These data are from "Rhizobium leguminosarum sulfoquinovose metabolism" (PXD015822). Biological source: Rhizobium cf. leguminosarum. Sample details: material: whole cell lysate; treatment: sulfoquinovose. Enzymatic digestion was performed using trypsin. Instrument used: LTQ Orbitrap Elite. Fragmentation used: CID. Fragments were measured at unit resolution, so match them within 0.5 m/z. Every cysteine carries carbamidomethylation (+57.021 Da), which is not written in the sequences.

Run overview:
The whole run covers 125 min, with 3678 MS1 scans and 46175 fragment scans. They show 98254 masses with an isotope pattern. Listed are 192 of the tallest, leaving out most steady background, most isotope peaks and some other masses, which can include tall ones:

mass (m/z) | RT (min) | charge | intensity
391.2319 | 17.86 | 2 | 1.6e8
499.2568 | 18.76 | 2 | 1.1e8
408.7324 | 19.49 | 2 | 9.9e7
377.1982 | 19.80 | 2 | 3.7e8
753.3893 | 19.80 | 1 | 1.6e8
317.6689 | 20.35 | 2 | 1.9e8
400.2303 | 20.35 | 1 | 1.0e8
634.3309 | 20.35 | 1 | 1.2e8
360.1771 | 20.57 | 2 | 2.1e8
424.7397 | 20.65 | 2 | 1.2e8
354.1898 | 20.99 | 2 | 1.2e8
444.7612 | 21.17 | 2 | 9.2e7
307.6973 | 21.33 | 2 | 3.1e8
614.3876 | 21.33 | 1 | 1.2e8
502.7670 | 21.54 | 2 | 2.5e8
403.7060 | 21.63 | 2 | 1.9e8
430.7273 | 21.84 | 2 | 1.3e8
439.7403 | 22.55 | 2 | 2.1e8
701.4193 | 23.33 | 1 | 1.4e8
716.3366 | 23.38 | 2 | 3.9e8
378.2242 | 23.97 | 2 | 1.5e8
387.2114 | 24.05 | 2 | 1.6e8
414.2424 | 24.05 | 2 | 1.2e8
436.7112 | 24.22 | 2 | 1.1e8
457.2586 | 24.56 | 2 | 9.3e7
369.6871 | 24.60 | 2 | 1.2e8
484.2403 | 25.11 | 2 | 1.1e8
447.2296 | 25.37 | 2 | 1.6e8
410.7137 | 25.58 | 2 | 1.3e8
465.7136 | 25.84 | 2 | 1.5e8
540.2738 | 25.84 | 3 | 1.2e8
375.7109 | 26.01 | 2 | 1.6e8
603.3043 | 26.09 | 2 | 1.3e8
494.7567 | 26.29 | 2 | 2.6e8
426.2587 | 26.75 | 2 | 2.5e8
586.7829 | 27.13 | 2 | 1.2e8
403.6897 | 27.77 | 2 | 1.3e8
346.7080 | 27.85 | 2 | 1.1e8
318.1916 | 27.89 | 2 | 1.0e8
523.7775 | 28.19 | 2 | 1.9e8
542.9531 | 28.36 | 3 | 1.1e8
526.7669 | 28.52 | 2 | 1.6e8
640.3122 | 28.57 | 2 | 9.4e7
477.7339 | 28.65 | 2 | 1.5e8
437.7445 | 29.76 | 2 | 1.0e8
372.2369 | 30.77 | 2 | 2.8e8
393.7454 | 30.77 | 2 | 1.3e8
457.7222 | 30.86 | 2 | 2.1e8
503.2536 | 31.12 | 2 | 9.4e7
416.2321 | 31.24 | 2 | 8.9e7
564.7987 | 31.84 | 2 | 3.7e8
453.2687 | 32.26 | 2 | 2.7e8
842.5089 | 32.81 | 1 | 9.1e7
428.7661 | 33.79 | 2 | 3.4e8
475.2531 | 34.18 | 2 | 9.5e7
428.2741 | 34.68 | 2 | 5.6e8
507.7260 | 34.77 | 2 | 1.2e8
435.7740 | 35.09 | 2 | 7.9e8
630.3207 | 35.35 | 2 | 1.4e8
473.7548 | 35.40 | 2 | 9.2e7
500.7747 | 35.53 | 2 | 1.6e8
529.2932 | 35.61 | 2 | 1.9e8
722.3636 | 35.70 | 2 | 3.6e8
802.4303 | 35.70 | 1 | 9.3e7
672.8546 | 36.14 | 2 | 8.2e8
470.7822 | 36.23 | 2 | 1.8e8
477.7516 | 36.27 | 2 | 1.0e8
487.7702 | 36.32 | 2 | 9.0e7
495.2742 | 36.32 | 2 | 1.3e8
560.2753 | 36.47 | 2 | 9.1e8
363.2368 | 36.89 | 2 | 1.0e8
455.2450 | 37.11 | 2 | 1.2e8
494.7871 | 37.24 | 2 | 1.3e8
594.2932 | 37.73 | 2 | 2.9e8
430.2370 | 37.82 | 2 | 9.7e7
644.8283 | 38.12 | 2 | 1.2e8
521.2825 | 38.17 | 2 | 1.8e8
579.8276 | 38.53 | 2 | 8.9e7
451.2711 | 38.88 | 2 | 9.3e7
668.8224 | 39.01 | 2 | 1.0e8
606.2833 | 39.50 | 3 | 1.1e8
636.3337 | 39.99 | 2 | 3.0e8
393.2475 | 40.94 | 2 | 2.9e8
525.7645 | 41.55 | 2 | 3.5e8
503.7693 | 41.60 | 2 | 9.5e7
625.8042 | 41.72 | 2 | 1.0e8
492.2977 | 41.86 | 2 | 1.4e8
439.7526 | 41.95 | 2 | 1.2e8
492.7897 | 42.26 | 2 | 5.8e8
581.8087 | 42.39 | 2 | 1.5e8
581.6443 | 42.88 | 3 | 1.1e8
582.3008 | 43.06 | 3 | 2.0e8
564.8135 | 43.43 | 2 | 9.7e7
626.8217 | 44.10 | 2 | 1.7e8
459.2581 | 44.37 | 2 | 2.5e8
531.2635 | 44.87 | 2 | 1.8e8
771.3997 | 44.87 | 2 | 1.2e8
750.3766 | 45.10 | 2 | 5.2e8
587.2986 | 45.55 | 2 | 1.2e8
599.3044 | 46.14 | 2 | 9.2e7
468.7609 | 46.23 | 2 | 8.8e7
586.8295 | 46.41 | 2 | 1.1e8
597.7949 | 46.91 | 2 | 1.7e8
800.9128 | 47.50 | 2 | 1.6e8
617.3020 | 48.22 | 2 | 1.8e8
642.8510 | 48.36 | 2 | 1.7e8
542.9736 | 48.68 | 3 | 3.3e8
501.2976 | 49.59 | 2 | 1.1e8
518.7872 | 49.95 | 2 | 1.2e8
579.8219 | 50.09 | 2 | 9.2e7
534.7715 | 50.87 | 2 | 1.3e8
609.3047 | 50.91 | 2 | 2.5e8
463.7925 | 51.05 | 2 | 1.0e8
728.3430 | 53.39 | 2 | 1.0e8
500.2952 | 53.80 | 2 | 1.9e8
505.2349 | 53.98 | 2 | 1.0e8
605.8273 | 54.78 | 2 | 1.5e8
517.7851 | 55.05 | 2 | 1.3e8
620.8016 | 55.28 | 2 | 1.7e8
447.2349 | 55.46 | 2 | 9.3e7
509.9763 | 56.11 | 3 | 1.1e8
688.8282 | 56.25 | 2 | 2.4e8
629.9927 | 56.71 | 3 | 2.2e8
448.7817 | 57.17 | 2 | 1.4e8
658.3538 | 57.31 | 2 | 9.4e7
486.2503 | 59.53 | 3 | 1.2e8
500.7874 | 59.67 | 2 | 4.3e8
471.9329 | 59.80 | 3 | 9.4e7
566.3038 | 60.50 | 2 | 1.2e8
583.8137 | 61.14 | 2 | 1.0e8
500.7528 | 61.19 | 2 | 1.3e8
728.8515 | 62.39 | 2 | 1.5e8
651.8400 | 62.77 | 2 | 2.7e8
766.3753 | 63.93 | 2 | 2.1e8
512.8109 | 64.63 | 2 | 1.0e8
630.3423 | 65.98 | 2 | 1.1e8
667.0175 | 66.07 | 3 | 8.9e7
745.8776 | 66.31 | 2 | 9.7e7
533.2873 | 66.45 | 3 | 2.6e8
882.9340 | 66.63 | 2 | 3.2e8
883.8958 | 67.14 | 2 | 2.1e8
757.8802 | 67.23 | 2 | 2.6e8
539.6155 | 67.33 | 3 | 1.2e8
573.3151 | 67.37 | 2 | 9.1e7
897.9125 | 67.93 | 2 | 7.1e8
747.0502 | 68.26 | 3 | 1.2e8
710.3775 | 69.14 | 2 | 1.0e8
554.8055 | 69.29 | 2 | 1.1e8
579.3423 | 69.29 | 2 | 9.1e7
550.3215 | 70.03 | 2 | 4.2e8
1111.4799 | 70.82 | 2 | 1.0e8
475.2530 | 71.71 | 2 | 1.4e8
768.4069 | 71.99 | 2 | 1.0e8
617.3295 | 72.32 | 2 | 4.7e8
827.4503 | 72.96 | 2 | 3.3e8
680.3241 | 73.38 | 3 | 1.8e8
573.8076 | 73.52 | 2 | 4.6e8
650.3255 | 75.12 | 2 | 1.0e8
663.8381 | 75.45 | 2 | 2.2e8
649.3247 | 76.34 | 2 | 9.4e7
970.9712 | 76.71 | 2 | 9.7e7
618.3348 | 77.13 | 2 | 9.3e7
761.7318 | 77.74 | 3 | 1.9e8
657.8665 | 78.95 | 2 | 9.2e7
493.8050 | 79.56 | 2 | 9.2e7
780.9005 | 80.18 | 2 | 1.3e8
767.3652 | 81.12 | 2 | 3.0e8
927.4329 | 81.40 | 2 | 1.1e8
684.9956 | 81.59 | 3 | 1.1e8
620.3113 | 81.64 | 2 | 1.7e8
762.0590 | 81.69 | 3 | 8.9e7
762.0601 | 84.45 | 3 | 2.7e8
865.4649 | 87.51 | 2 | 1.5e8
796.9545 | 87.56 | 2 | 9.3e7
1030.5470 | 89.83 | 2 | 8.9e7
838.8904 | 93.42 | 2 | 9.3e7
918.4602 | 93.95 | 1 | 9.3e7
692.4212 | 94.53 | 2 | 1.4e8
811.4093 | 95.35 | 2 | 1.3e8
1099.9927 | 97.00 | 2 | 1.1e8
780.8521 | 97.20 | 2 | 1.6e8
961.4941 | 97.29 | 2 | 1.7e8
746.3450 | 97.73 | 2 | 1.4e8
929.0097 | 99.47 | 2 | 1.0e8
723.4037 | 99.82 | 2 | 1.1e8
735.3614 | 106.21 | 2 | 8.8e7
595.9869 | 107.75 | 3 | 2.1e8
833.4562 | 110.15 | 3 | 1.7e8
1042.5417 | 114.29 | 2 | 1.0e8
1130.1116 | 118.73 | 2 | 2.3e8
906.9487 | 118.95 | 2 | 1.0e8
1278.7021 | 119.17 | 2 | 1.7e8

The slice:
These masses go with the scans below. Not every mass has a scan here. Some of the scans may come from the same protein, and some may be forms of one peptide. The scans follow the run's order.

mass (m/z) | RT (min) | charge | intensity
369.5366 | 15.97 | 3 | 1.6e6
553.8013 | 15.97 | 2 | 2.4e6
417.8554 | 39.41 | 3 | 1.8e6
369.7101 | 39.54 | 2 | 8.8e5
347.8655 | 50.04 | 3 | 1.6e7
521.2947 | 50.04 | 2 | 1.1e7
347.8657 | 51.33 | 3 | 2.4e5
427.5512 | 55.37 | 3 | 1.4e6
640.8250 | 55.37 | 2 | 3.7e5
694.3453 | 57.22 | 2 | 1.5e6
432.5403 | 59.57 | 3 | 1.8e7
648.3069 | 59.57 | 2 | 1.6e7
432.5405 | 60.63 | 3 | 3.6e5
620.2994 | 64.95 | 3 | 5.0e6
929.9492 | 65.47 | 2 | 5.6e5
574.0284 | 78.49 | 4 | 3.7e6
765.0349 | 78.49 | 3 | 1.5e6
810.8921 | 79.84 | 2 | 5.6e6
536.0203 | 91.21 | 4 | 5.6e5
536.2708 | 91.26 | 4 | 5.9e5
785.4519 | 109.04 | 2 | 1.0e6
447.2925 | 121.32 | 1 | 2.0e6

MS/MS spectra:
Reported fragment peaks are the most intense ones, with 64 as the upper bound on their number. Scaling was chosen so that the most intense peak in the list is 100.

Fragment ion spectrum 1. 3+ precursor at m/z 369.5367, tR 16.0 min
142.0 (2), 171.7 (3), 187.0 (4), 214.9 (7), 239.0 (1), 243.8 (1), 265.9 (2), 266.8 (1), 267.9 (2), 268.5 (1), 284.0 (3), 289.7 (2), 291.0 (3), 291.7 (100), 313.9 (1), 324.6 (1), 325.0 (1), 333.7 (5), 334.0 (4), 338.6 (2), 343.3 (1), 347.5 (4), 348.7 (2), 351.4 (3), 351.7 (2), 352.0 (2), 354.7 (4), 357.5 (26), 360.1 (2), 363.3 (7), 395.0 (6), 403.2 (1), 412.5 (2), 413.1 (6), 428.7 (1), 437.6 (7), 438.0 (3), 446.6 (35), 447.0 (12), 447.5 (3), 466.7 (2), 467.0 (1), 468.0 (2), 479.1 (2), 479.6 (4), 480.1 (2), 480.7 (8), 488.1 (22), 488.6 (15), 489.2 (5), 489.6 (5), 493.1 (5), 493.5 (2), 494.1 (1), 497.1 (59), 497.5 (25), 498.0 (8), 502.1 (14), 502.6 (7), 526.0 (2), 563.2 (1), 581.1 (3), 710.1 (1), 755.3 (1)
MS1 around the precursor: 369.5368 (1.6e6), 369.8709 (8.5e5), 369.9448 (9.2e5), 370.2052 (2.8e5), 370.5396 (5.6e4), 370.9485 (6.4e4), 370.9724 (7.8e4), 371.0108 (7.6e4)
Possible identities:
1. ITHQTLEHK, 99%
Protein: Nucleotidyltransferase family protein (ELH90_35450, A0A7M3DJ46, Rhizobium leguminosarum)
Peak annotations: 187.0 [a(2)]; 214.9 [b(2)]; 284.0 [y(2)]; 413.1 [y(3)]; 446.6 [y(7)^2]; 480.7 [b(8)^2]; 488.1 [y(8)-18^2]; 497.1 [y(8)^2]; 581.1 [b(5)]

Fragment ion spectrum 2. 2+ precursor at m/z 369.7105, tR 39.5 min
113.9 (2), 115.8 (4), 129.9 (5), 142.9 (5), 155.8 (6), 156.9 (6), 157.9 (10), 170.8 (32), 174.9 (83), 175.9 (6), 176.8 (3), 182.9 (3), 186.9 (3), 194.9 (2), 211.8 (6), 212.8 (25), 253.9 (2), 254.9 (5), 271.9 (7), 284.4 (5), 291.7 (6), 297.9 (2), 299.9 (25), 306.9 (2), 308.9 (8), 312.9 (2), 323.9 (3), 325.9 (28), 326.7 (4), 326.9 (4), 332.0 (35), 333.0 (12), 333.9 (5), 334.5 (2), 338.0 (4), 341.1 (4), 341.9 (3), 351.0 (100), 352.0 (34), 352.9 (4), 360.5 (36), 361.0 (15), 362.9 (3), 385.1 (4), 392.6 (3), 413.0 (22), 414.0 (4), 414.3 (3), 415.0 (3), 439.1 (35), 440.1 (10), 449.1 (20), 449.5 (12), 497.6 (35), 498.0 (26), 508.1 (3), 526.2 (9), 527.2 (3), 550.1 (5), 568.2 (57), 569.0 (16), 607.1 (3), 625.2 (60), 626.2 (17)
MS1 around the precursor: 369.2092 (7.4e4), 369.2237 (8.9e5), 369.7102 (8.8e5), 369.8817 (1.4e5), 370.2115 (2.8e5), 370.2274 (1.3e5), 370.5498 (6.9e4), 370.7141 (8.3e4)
Possible identities:
1. LGELLGH, 99%
Protein: Nucleotidyltransferase family protein (ELH90_35450, A0A7M3DJ46, Rhizobium leguminosarum)
Peak annotations: 142.9 [a(2)]; 170.8 [b(2)]; 194.9 [y(2)-18]; 212.8 [y(2)]; 271.9 [a(3)]; 299.9 [b(3)]; 308.9 [y(3)-17]; 325.9 [y(3)]; 360.5 [p-18^2]; 413.0 [b(4)]; 414.0 [b(4) M+1]; 439.1 [y(4)]; 440.1 [y(4) M+1]; 508.1 [b(5)-18]; 526.2 [b(5)]; 527.2 [b(5) M+1]; 550.1 [y(5)-18]; 568.2 [y(5)]; 569.0 [y(5) M+1]; 607.1 [y(6)-18]; 625.2 [y(6)]; 626.2 [y(6) M+1]

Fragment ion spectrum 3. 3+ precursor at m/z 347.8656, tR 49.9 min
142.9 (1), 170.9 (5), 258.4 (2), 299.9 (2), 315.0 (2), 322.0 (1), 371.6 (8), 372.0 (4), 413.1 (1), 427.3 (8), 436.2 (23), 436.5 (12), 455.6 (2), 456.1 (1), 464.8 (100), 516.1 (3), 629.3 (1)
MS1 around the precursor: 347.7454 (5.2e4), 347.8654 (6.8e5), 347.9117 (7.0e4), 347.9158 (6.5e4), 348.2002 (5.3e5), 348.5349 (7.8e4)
Against scan 2, the neutral mass is about 303.17 Da heavier. Recurring here: scan 2's b(2), b(3) and b(4). Shifted by that mass: that scan's y(2) to 516.1 (y(4) here), y(3) to 629.3 (y(5) here).
Possible identities:
1. LGELLGHFR, 99%
Protein: Nucleotidyltransferase family protein (ELH90_35450, A0A7M3DJ46, Rhizobium leguminosarum)
Peak annotations: 170.9 [b(2)]; 258.4 [y(4)^2]; 299.9 [b(3)]; 322.0 [y(2)]; 371.6 [y(6)^2]; 413.1 [b(4)]; 427.3 [y(7)-18^2]; 436.2 [y(7)^2]; 455.6 [y(8)-18^2]; 464.8 [y(8)^2]; 516.1 [y(4)]; 629.3 [y(5)]

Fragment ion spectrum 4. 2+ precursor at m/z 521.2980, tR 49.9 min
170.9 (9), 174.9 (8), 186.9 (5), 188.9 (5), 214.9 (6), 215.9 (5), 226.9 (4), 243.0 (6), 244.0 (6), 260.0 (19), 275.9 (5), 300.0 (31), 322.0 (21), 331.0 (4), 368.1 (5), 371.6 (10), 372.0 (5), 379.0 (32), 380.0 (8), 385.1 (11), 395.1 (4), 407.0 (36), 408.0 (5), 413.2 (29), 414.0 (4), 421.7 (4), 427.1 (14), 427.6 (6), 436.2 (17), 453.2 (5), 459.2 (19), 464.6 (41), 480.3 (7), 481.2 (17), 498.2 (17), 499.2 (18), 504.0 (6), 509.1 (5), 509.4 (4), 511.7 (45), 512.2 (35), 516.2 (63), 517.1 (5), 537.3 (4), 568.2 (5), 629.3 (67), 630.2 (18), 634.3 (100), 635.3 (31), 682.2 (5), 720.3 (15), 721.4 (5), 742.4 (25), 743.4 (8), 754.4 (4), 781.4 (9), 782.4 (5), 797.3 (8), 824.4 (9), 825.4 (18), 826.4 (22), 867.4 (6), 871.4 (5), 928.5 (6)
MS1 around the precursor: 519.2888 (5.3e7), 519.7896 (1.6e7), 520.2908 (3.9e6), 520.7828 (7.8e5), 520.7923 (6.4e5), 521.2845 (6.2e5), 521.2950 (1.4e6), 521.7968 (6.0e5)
Same neutral mass as scan 3, at another charge and at about the same time. Recurring here: scan 3's b(3), b(4), y(2), y(4), y(5), y(6)^2, y(7)^2 and y(8)^2.
Possible identities:
1. LGELLGHFR, 90%
Protein: Nucleotidyltransferase family protein (ELH90_35450, A0A7M3DJ46, Rhizobium leguminosarum)
Peak annotations: 170.9 [b(2)]; 174.9 [y(1)]; 300.0 [b(3)]; 322.0 [y(2)]; 371.6 [y(6)^2]; 395.1 [b(4)-18]; 413.2 [b(4)]; 414.0 [b(4) M+1]; 436.2 [y(7)^2]; 459.2 [y(3)]; 464.6 [y(8)^2]; 498.2 [y(4)-18 or a(5)]; 499.2 [y(4)-17]; 512.2 [p-18^2]; 516.2 [y(4)]; 517.1 [y(4) M+1]; 629.3 [y(5)]; 630.2 [y(5) M+1]; 720.3 [b(7)]; 721.4 [b(7) M+1]; 742.4 [y(6)]; 743.4 [y(6) M+1]; 867.4 [b(8)]; 871.4 [y(7)]; 928.5 [y(8)]

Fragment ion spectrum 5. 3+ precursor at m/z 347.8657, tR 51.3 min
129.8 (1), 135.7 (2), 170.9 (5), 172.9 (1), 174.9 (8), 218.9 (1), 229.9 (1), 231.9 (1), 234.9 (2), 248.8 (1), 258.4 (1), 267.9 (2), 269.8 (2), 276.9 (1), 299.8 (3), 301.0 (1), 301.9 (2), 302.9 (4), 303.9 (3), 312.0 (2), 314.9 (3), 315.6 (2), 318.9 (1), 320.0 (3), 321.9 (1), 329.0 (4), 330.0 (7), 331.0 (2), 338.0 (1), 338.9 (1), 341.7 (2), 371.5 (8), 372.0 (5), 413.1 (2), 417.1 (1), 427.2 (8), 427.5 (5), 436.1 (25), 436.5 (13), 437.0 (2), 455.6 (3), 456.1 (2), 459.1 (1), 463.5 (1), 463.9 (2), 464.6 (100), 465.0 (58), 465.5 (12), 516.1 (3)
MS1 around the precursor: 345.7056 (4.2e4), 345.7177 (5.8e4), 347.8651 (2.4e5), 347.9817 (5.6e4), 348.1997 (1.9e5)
The same precursor as scan 3. The peaks in common include scan 3's b(2), b(4), y(4), y(6)^2, y(7)^2 and y(8)^2.
Possible identities:
1. LGELLGHFR, 99%
Protein: Nucleotidyltransferase family protein (ELH90_35450, A0A7M3DJ46, Rhizobium leguminosarum)
Peak annotations: 170.9 [b(2)]; 174.9 [y(1)]; 314.9 [y(5)^2]; 371.5 [y(6)^2]; 413.1 [b(4)]; 436.1 [y(7)^2]; 464.6 [y(8)^2]; 516.1 [y(4)]

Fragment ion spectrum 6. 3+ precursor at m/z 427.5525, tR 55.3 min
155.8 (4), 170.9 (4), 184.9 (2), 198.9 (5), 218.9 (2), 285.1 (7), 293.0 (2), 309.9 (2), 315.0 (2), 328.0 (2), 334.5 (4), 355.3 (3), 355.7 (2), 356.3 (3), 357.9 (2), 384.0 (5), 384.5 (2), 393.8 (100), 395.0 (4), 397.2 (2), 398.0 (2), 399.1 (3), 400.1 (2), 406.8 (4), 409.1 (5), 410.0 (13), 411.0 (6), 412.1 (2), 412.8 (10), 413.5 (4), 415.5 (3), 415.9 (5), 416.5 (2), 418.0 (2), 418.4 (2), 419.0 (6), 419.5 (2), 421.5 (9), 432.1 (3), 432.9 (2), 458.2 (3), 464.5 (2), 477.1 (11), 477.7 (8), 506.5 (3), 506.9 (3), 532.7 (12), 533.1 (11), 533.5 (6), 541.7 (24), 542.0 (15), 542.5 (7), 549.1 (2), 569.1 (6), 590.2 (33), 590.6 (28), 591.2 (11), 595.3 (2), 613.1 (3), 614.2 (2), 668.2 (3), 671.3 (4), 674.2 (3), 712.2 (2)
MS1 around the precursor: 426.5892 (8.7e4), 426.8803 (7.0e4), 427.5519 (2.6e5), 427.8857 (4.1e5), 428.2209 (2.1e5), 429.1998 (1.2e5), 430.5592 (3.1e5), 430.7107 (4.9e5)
Possible identities:
1. TPEWVVHYIH, 99%
Protein: Nucleotidyltransferase family protein (ELH90_35450, A0A7M3DJ46, Rhizobium leguminosarum)
Peak annotations: 393.8 [y(9)^3]; 421.5 [p-18^3]; 477.1 [y(7)^2]; 533.1 [y(8)-18^2]; 541.7 [y(8)^2]; 590.2 [y(9)^2]

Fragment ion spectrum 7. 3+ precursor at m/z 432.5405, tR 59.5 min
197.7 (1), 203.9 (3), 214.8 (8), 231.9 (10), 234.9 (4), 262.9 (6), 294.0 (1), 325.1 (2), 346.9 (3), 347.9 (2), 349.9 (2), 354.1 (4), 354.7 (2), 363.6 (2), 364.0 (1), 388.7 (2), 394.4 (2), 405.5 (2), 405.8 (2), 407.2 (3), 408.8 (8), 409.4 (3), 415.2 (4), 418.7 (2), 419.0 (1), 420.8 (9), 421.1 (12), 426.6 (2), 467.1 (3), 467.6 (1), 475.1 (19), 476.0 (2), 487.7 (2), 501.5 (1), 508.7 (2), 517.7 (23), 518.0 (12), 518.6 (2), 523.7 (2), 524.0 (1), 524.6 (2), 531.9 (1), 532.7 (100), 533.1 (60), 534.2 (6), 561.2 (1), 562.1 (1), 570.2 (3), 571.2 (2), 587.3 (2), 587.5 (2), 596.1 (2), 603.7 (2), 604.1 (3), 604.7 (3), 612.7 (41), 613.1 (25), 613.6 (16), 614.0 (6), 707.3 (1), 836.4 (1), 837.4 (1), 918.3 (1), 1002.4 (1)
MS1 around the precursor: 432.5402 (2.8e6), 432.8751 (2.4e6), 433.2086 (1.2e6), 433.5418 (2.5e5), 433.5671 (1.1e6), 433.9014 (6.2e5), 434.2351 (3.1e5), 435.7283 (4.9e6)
Possible identities:
1. ACDLEHYLFK, 99%
Protein: Nucleotidyltransferase family protein (ELH90_35450, A0A7M3DJ46, Rhizobium leguminosarum)
Peak annotations: 231.9 [b(2)]; 346.9 [b(3)]; 354.1 [y(5)^2]; 407.2 [y(3)]; 408.8 [y(9)^3]; 426.6 [p-18^3]; 475.1 [y(7)^2]; 532.7 [y(8)^2]; 570.2 [y(4)]; 612.7 [y(9)^2]

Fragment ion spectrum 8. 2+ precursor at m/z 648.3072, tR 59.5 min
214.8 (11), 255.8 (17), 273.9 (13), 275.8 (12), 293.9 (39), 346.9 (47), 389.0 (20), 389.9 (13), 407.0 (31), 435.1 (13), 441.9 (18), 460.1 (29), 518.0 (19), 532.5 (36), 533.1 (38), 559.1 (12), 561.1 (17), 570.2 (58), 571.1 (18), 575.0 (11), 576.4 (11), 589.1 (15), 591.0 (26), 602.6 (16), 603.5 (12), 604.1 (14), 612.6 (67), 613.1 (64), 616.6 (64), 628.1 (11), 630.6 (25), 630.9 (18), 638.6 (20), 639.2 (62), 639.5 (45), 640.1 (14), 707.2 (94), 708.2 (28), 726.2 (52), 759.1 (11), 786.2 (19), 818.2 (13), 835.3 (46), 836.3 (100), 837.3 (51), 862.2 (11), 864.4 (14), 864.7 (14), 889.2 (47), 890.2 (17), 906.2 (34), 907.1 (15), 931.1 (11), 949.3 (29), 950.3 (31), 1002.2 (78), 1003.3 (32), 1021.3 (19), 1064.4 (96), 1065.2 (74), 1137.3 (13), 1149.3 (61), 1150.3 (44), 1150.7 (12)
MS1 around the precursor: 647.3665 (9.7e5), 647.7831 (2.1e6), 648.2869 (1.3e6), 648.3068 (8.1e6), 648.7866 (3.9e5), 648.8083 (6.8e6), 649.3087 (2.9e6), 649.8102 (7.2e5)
The same neutral mass as scan 7, at another charge and at about the same time. The peaks in common include scan 7's b(3), y(3), y(4), y(8)^2 and y(9)^2.
Possible identities:
1. ACDLEHYLFK, 99%
Protein: Nucleotidyltransferase family protein (ELH90_35450, A0A7M3DJ46, Rhizobium leguminosarum)
Peak annotations: 293.9 [y(2)]; 346.9 [b(3)]; 389.0 [y(3)-18]; 407.0 [y(3)]; 441.9 [b(4)-18]; 460.1 [b(4)]; 533.1 [y(8)^2]; 561.1 [a(5)]; 570.2 [y(4)]; 571.1 [y(4) M+1]; 589.1 [b(5)]; 612.6 [y(9)^2]; 639.2 [p-18^2]; 707.2 [y(5)]; 708.2 [y(5) M+1]; 726.2 [b(6)]; 836.3 [y(6)]; 837.3 [y(6) M+1]; 889.2 [b(7)]; 890.2 [b(7) M+1]; 949.3 [y(7)]; 1002.2 [b(8)]; 1003.3 [b(8) M+1]; 1064.4 [y(8)]; 1065.2 [y(8) M+1]; 1149.3 [b(9)]; 1150.3 [b(9) M+1]

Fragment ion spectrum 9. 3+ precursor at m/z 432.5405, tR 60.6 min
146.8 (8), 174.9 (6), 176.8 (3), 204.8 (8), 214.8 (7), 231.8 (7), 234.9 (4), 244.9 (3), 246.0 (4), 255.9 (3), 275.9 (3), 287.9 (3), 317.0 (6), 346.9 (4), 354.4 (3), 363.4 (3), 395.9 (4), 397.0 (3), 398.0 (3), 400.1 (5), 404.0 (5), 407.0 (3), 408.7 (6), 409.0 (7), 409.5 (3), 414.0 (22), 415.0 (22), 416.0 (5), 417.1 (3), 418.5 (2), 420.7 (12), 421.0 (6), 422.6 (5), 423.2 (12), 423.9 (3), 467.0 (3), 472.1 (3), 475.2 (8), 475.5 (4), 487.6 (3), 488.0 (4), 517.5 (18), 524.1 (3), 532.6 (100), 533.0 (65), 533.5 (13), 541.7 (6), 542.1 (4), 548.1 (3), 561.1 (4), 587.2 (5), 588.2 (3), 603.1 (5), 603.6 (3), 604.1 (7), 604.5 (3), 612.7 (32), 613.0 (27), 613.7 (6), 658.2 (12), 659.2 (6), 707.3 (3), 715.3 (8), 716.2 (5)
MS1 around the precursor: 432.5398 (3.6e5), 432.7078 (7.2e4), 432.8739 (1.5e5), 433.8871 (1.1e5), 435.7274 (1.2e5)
Possible identities:
1. ACDLEHYLFK, 99%
Protein: Nucleotidyltransferase family protein (ELH90_35450, A0A7M3DJ46, Rhizobium leguminosarum)
Peak annotations: 532.6 [y(8)^2]; 612.7 [y(9)^2]

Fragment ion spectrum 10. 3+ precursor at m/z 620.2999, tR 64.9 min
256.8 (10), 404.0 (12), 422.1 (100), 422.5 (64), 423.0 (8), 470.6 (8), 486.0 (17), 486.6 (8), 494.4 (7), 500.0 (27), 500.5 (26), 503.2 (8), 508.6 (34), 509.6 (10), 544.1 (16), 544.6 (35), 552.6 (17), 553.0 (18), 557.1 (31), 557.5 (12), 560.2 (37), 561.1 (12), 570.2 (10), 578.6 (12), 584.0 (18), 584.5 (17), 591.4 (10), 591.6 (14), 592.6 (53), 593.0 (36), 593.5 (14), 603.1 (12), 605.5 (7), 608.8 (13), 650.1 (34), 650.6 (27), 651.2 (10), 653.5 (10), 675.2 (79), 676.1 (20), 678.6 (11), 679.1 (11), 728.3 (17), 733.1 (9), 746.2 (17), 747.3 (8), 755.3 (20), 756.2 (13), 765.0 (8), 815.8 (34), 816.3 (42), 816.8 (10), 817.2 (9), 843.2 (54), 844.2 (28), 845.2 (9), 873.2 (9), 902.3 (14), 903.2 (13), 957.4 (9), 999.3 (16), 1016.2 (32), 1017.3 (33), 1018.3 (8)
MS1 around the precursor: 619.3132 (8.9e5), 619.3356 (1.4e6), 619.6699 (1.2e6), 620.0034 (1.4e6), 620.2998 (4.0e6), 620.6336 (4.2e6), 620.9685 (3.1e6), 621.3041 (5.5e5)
Possible identities:
1. LGYQHGVFNPADGVFTH, 99%
Protein: Nucleotidyltransferase family protein (ELH90_35450, A0A7M3DJ46, Rhizobium leguminosarum)
Peak annotations: 404.0 [y(3)]; 422.1 [y(8)^2]; 503.2 [y(4)]; 508.6 [b(9)^2]; 552.6 [y(10)^2]; 557.1 [b(10)^2]; 560.2 [y(5)]; 561.1 [y(5) M+1]; 592.6 [b(11)^2]; 650.1 [b(12)^2]; 675.2 [y(6)]; 676.1 [y(6) M+1]; 678.6 [b(13)^2]; 728.3 [b(14)^2 or y(7)-18]; 746.2 [y(7)]; 747.3 [y(7) M+1]; 755.3 [b(7)]; 843.2 [y(8)]; 844.2 [y(8) M+1]; 873.2 [y(16)^2]; 902.3 [b(8)]; 957.4 [y(9)]; 1016.2 [b(9)]

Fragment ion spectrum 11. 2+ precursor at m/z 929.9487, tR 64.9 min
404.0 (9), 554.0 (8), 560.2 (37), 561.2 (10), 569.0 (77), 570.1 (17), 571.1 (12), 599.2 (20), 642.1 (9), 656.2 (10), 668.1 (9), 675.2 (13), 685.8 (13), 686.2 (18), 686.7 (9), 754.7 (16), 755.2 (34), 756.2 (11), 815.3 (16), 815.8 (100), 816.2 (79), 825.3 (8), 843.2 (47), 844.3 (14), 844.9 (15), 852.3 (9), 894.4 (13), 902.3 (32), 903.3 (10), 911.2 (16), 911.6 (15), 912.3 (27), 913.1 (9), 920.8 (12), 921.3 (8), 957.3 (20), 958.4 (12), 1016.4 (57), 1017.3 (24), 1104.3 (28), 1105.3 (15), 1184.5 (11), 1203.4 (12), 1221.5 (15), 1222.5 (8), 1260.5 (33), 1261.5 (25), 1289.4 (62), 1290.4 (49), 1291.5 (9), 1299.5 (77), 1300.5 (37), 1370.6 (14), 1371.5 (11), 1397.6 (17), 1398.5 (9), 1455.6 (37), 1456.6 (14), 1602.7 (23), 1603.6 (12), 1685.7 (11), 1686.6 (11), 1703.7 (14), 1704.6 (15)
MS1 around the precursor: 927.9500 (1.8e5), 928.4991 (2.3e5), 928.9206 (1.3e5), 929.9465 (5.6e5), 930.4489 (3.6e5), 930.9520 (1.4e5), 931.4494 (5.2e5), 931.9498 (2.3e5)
Same neutral mass as scan 10, at another charge and at about the same time. The peaks in common include scan 10's b(7), b(8), b(9), y(3), y(5), y(6), y(8) and y(9).
Possible identities:
1. LGYQHGVFNPADGVFTH, 99%
Protein: Nucleotidyltransferase family protein (ELH90_35450, A0A7M3DJ46, Rhizobium leguminosarum)
Peak annotations: 404.0 [y(3)]; 560.2 [y(5)]; 561.2 [y(5) M+1]; 599.2 [b(5)]; 656.2 [b(6)]; 675.2 [y(6)]; 755.2 [b(7)]; 756.2 [b(7) M+1]; 825.3 [y(8)-18]; 843.2 [y(8)]; 844.3 [y(8) M+1]; 844.9 [y(15)^2]; 852.3 [b(16)^2]; 902.3 [b(8)]; 903.3 [b(8) M+1]; 920.8 [p-18^2]; 957.3 [y(9)]; 958.4 [y(9) M+1]; 1016.4 [b(9)]; 1017.3 [b(9) M+1]; 1104.3 [y(10)]; 1105.3 [y(10) M+1]; 1184.5 [b(11)]; 1203.4 [y(11)]; 1260.5 [y(12)]; 1261.5 [y(12) M+1]; 1299.5 [b(12)]; 1300.5 [b(12) M+1]; 1397.6 [y(13)]; 1398.5 [y(13) M+1]; 1455.6 [b(14)]; 1456.6 [b(14) M+1]; 1602.7 [b(15)]; 1603.6 [b(15) M+1]; 1685.7 [b(16)-18]; 1703.7 [b(16)]; 1704.6 [b(16) M+1]

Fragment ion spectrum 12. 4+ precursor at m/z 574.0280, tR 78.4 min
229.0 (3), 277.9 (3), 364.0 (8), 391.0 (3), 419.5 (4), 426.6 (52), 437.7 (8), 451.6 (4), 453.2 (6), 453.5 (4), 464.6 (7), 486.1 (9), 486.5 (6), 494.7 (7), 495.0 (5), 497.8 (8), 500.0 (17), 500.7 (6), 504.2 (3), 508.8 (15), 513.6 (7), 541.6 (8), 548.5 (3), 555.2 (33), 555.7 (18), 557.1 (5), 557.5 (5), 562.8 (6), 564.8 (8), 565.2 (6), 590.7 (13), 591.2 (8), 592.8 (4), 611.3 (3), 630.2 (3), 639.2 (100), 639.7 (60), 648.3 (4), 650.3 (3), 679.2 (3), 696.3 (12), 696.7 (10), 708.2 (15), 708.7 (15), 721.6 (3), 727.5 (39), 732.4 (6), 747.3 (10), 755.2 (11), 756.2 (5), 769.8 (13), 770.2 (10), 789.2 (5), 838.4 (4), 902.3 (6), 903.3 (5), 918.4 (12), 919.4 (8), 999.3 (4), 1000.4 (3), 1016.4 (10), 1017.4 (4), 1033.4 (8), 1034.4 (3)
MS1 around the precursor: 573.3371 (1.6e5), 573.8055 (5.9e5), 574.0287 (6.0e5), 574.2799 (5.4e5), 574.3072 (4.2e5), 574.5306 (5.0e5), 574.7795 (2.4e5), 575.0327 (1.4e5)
Compared with scan 11, the neutral mass is about 434.20 Da heavier. Recurring here: scan 11's b(7), b(8) and b(9). Moved by the same mass: scan 11's y(3) to 838.4 (y(6) here).
Possible identities:
1. LGYQHGVFNPADGVFTHMFR, 99%
Protein: Nucleotidyltransferase family protein (ELH90_35450, A0A7M3DJ46, Rhizobium leguminosarum)
Peak annotations: 426.6 [y(11)^3]; 453.2 [y(3)]; 497.8 [y(8)^2]; 508.8 [b(9)^2]; 555.2 [y(9)^2]; 590.7 [y(10)^2]; 592.8 [b(11)^2]; 639.2 [y(11)^2]; 650.3 [b(12)^2]; 696.3 [y(12)^2]; 708.7 [y(18)^3]; 727.5 [y(19)^3]; 755.2 [b(7)]; 756.2 [b(7) M+1]; 769.8 [y(13)^2]; 838.4 [y(6)]; 902.3 [b(8)]; 903.3 [b(8) M+1]; 999.3 [b(9)-17]; 1000.4 [b(9)-17 M+1]; 1016.4 [b(9)]; 1017.4 [b(9) M+1]

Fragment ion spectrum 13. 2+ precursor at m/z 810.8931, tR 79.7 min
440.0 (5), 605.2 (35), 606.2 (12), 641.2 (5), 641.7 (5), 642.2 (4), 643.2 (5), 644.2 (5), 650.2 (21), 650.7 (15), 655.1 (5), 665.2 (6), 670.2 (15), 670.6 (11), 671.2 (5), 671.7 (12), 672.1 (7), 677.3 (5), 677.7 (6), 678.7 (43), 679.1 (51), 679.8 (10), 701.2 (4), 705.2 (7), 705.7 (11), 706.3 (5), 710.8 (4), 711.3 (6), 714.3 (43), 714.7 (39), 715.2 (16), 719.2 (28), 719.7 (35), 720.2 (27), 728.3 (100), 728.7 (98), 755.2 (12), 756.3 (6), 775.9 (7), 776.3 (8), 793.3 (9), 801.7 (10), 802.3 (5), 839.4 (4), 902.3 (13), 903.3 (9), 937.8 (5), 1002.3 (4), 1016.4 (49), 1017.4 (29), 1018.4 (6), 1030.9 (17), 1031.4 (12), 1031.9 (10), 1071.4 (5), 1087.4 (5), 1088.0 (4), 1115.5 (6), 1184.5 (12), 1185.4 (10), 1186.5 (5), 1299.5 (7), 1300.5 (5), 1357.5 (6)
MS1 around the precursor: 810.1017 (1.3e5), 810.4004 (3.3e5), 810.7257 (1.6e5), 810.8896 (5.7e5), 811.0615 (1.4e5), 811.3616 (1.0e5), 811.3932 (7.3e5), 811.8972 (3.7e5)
Against scan 10, the neutral mass is about 238.11 Da lighter. Shared peaks include scan 10's b(7), b(8), b(9), b(12)^2 and b(13)^2. Shifted by that mass: that scan's y(8) to 605.2 (y(6) here), y(9) to 719.2 (y(7) here).
Possible identities:
1. LGYQHGVFNPADGVF, 99%
Protein: Nucleotidyltransferase family protein (ELH90_35450, A0A7M3DJ46, Rhizobium leguminosarum)
Peak annotations: 605.2 [y(6)]; 606.2 [y(6) M+1]; 650.2 [b(12)^2]; 678.7 [b(13)^2]; 701.2 [y(7)-18]; 719.2 [y(7)]; 728.3 [b(14)^2]; 755.2 [b(7)]; 756.3 [b(7) M+1]; 801.7 [p-18^2]; 902.3 [b(8)]; 1016.4 [b(9)]; 1017.4 [b(9) M+1]; 1184.5 [b(11)]; 1185.4 [b(11) M+1]; 1299.5 [b(12)]; 1300.5 [b(12) M+1]

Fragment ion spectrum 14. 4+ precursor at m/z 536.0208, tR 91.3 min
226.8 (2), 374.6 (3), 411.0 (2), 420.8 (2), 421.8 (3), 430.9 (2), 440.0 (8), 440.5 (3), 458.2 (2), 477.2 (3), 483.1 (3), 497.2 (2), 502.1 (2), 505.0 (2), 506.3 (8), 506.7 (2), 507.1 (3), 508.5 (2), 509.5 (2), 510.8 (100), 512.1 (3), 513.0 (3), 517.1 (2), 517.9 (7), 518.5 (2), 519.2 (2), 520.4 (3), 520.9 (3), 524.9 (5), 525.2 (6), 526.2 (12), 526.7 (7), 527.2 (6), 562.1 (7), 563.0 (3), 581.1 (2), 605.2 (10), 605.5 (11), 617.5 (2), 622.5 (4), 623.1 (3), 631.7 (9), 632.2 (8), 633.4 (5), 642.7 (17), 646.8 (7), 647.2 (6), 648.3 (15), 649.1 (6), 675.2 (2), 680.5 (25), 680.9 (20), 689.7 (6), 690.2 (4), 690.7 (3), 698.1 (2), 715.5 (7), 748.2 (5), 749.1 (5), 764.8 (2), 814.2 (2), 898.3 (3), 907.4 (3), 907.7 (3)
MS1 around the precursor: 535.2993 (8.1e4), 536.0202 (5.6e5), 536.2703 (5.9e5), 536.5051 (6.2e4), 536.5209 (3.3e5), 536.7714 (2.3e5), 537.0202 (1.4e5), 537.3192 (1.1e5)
Possible identities:
1. TPEWVVHYIHMWSQLSK, 99%
Protein: Nucleotidyltransferase family protein (ELH90_35450, A0A7M3DJ46, Rhizobium leguminosarum)
Peak annotations: 440.0 [y(7)^2]; 510.8 [y(12)^3]; 605.5 [y(14)^3]; 631.7 [b(10)^2]; 642.7 [y(15)-18^3 or y(15)-17^3]; 648.3 [y(15)^3]; 680.9 [y(16)^3]

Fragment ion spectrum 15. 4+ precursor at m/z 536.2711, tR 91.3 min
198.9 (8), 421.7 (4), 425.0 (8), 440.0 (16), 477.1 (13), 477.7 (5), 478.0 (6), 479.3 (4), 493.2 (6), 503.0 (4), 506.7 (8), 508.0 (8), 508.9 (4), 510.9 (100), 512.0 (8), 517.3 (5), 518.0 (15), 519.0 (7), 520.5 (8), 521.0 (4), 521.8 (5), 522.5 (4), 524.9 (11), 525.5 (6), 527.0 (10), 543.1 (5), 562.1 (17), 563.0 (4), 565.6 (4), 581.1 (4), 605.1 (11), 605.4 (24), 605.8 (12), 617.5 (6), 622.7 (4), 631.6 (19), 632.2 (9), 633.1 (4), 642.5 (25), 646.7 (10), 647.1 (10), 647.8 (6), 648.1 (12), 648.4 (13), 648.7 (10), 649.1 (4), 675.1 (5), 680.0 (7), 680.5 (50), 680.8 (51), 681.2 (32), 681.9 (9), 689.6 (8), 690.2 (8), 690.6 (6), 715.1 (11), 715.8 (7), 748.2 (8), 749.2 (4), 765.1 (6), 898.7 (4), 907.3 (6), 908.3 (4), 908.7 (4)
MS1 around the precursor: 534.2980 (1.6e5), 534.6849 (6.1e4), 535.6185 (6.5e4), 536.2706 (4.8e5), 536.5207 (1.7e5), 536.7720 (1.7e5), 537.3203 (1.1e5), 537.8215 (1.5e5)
Possible identities:
1. TPEWVVHYIHMWSQLSK selected as M+1, 99%
Protein: Nucleotidyltransferase family protein (ELH90_35450, A0A7M3DJ46, Rhizobium leguminosarum)
Peak annotations: 506.7 [b(8)^2]; 562.1 [y(5)]; 563.0 [y(5) M+1]; 605.4 [y(14)^3]; 632.2 [b(10)^2]; 647.1 [y(10)^2]; 648.4 [y(15)^3]; 680.8 [y(16)^3]; 765.1 [y(12)^2]

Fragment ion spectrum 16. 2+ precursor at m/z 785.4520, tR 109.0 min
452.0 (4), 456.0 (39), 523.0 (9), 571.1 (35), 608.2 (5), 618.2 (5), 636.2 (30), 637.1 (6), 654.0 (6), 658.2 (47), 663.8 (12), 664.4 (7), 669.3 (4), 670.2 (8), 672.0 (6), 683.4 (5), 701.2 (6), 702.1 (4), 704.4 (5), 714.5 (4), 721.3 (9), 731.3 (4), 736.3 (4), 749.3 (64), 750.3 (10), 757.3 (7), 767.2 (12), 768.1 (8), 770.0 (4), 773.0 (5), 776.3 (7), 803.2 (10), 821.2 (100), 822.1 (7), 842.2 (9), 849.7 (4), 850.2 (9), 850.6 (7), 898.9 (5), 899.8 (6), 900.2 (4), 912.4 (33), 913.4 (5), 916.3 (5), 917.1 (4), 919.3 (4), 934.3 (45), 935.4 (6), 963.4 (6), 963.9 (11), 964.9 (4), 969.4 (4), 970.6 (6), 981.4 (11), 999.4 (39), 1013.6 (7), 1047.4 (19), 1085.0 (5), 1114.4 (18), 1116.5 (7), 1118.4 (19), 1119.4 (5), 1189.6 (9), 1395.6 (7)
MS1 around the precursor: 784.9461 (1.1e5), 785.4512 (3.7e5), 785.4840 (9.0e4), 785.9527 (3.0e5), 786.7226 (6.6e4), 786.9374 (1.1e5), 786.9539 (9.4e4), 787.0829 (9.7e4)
Possible identities:
1. GPLLAALLYSDPALR, 99%
Protein: Nucleotidyltransferase family protein (ELH90_35450, A0A7M3DJ46, Rhizobium leguminosarum)
Peak annotations: 452.0 [b(5)]; 456.0 [y(4)]; 523.0 [b(6)]; 571.1 [y(5)]; 608.2 [a(7)]; 618.2 [b(7)-18]; 636.2 [b(7)]; 637.1 [b(7) M+1]; 658.2 [y(6)]; 721.3 [a(8)]; 731.3 [b(8)-18]; 749.3 [b(8)]; 750.3 [b(8) M+1]; 776.3 [p-18^2]; 803.2 [y(7)-18]; 821.2 [y(7)]; 822.1 [y(7) M+1]; 912.4 [b(9)]; 913.4 [b(9) M+1]; 916.3 [y(8)-18]; 934.3 [y(8)]; 935.4 [y(8) M+1]; 981.4 [b(10)-18]; 999.4 [b(10)]; 1047.4 [y(9)]; 1114.4 [b(11)]; 1118.4 [y(10)]; 1119.4 [y(10) M+1]; 1189.6 [y(11)]; 1395.6 [b(14)]

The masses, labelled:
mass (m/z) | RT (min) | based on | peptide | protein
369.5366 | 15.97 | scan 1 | ITHQTLEHK | Nucleotidyltransferase family protein (A0A7M3DJ46)
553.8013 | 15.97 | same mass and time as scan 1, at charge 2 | ITHQTLEHK | Nucleotidyltransferase family protein (A0A7M3DJ46)
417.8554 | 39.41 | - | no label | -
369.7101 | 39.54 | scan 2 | LGELLGH | Nucleotidyltransferase family protein (A0A7M3DJ46)
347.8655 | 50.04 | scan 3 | LGELLGHFR | Nucleotidyltransferase family protein (A0A7M3DJ46)
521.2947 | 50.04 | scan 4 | LGELLGHFR | Nucleotidyltransferase family protein (A0A7M3DJ46)
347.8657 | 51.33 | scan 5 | LGELLGHFR | Nucleotidyltransferase family protein (A0A7M3DJ46)
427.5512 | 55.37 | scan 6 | TPEWVVHYIH | Nucleotidyltransferase family protein (A0A7M3DJ46)
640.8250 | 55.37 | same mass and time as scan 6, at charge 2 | TPEWVVHYIH | Nucleotidyltransferase family protein (A0A7M3DJ46)
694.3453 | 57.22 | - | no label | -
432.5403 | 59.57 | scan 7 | ACDLEHYLFK | Nucleotidyltransferase family protein (A0A7M3DJ46)
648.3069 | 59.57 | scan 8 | ACDLEHYLFK | Nucleotidyltransferase family protein (A0A7M3DJ46)
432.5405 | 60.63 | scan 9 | ACDLEHYLFK | Nucleotidyltransferase family protein (A0A7M3DJ46)
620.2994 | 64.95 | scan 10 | LGYQHGVFNPADGVFTH | Nucleotidyltransferase family protein (A0A7M3DJ46)
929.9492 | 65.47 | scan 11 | LGYQHGVFNPADGVFTH | Nucleotidyltransferase family protein (A0A7M3DJ46)
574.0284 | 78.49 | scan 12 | LGYQHGVFNPADGVFTHMFR | Nucleotidyltransferase family protein (A0A7M3DJ46)
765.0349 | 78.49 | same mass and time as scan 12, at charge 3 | LGYQHGVFNPADGVFTHMFR | Nucleotidyltransferase family protein (A0A7M3DJ46)
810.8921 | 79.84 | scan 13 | LGYQHGVFNPADGVF | Nucleotidyltransferase family protein (A0A7M3DJ46)
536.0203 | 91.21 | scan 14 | TPEWVVHYIHMWSQLSK | Nucleotidyltransferase family protein (A0A7M3DJ46)
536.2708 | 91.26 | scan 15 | TPEWVVHYIHMWSQLSK selected as M+1 | Nucleotidyltransferase family protein (A0A7M3DJ46)
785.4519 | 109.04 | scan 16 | GPLLAALLYSDPALR | Nucleotidyltransferase family protein (A0A7M3DJ46)
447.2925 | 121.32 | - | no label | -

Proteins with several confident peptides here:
- Scans 1, 2, 3, 4, 5, 6, 7, 8, 9, 10, 11, 12, 13, 14, 15 and 16: 10 peptides of Nucleotidyltransferase family protein (ELH90_35450, A0A7M3DJ46, Rhizobium leguminosarum). These scans cover residues 66-82, 92-125, 149-168 and 170-178 of its 371 residues.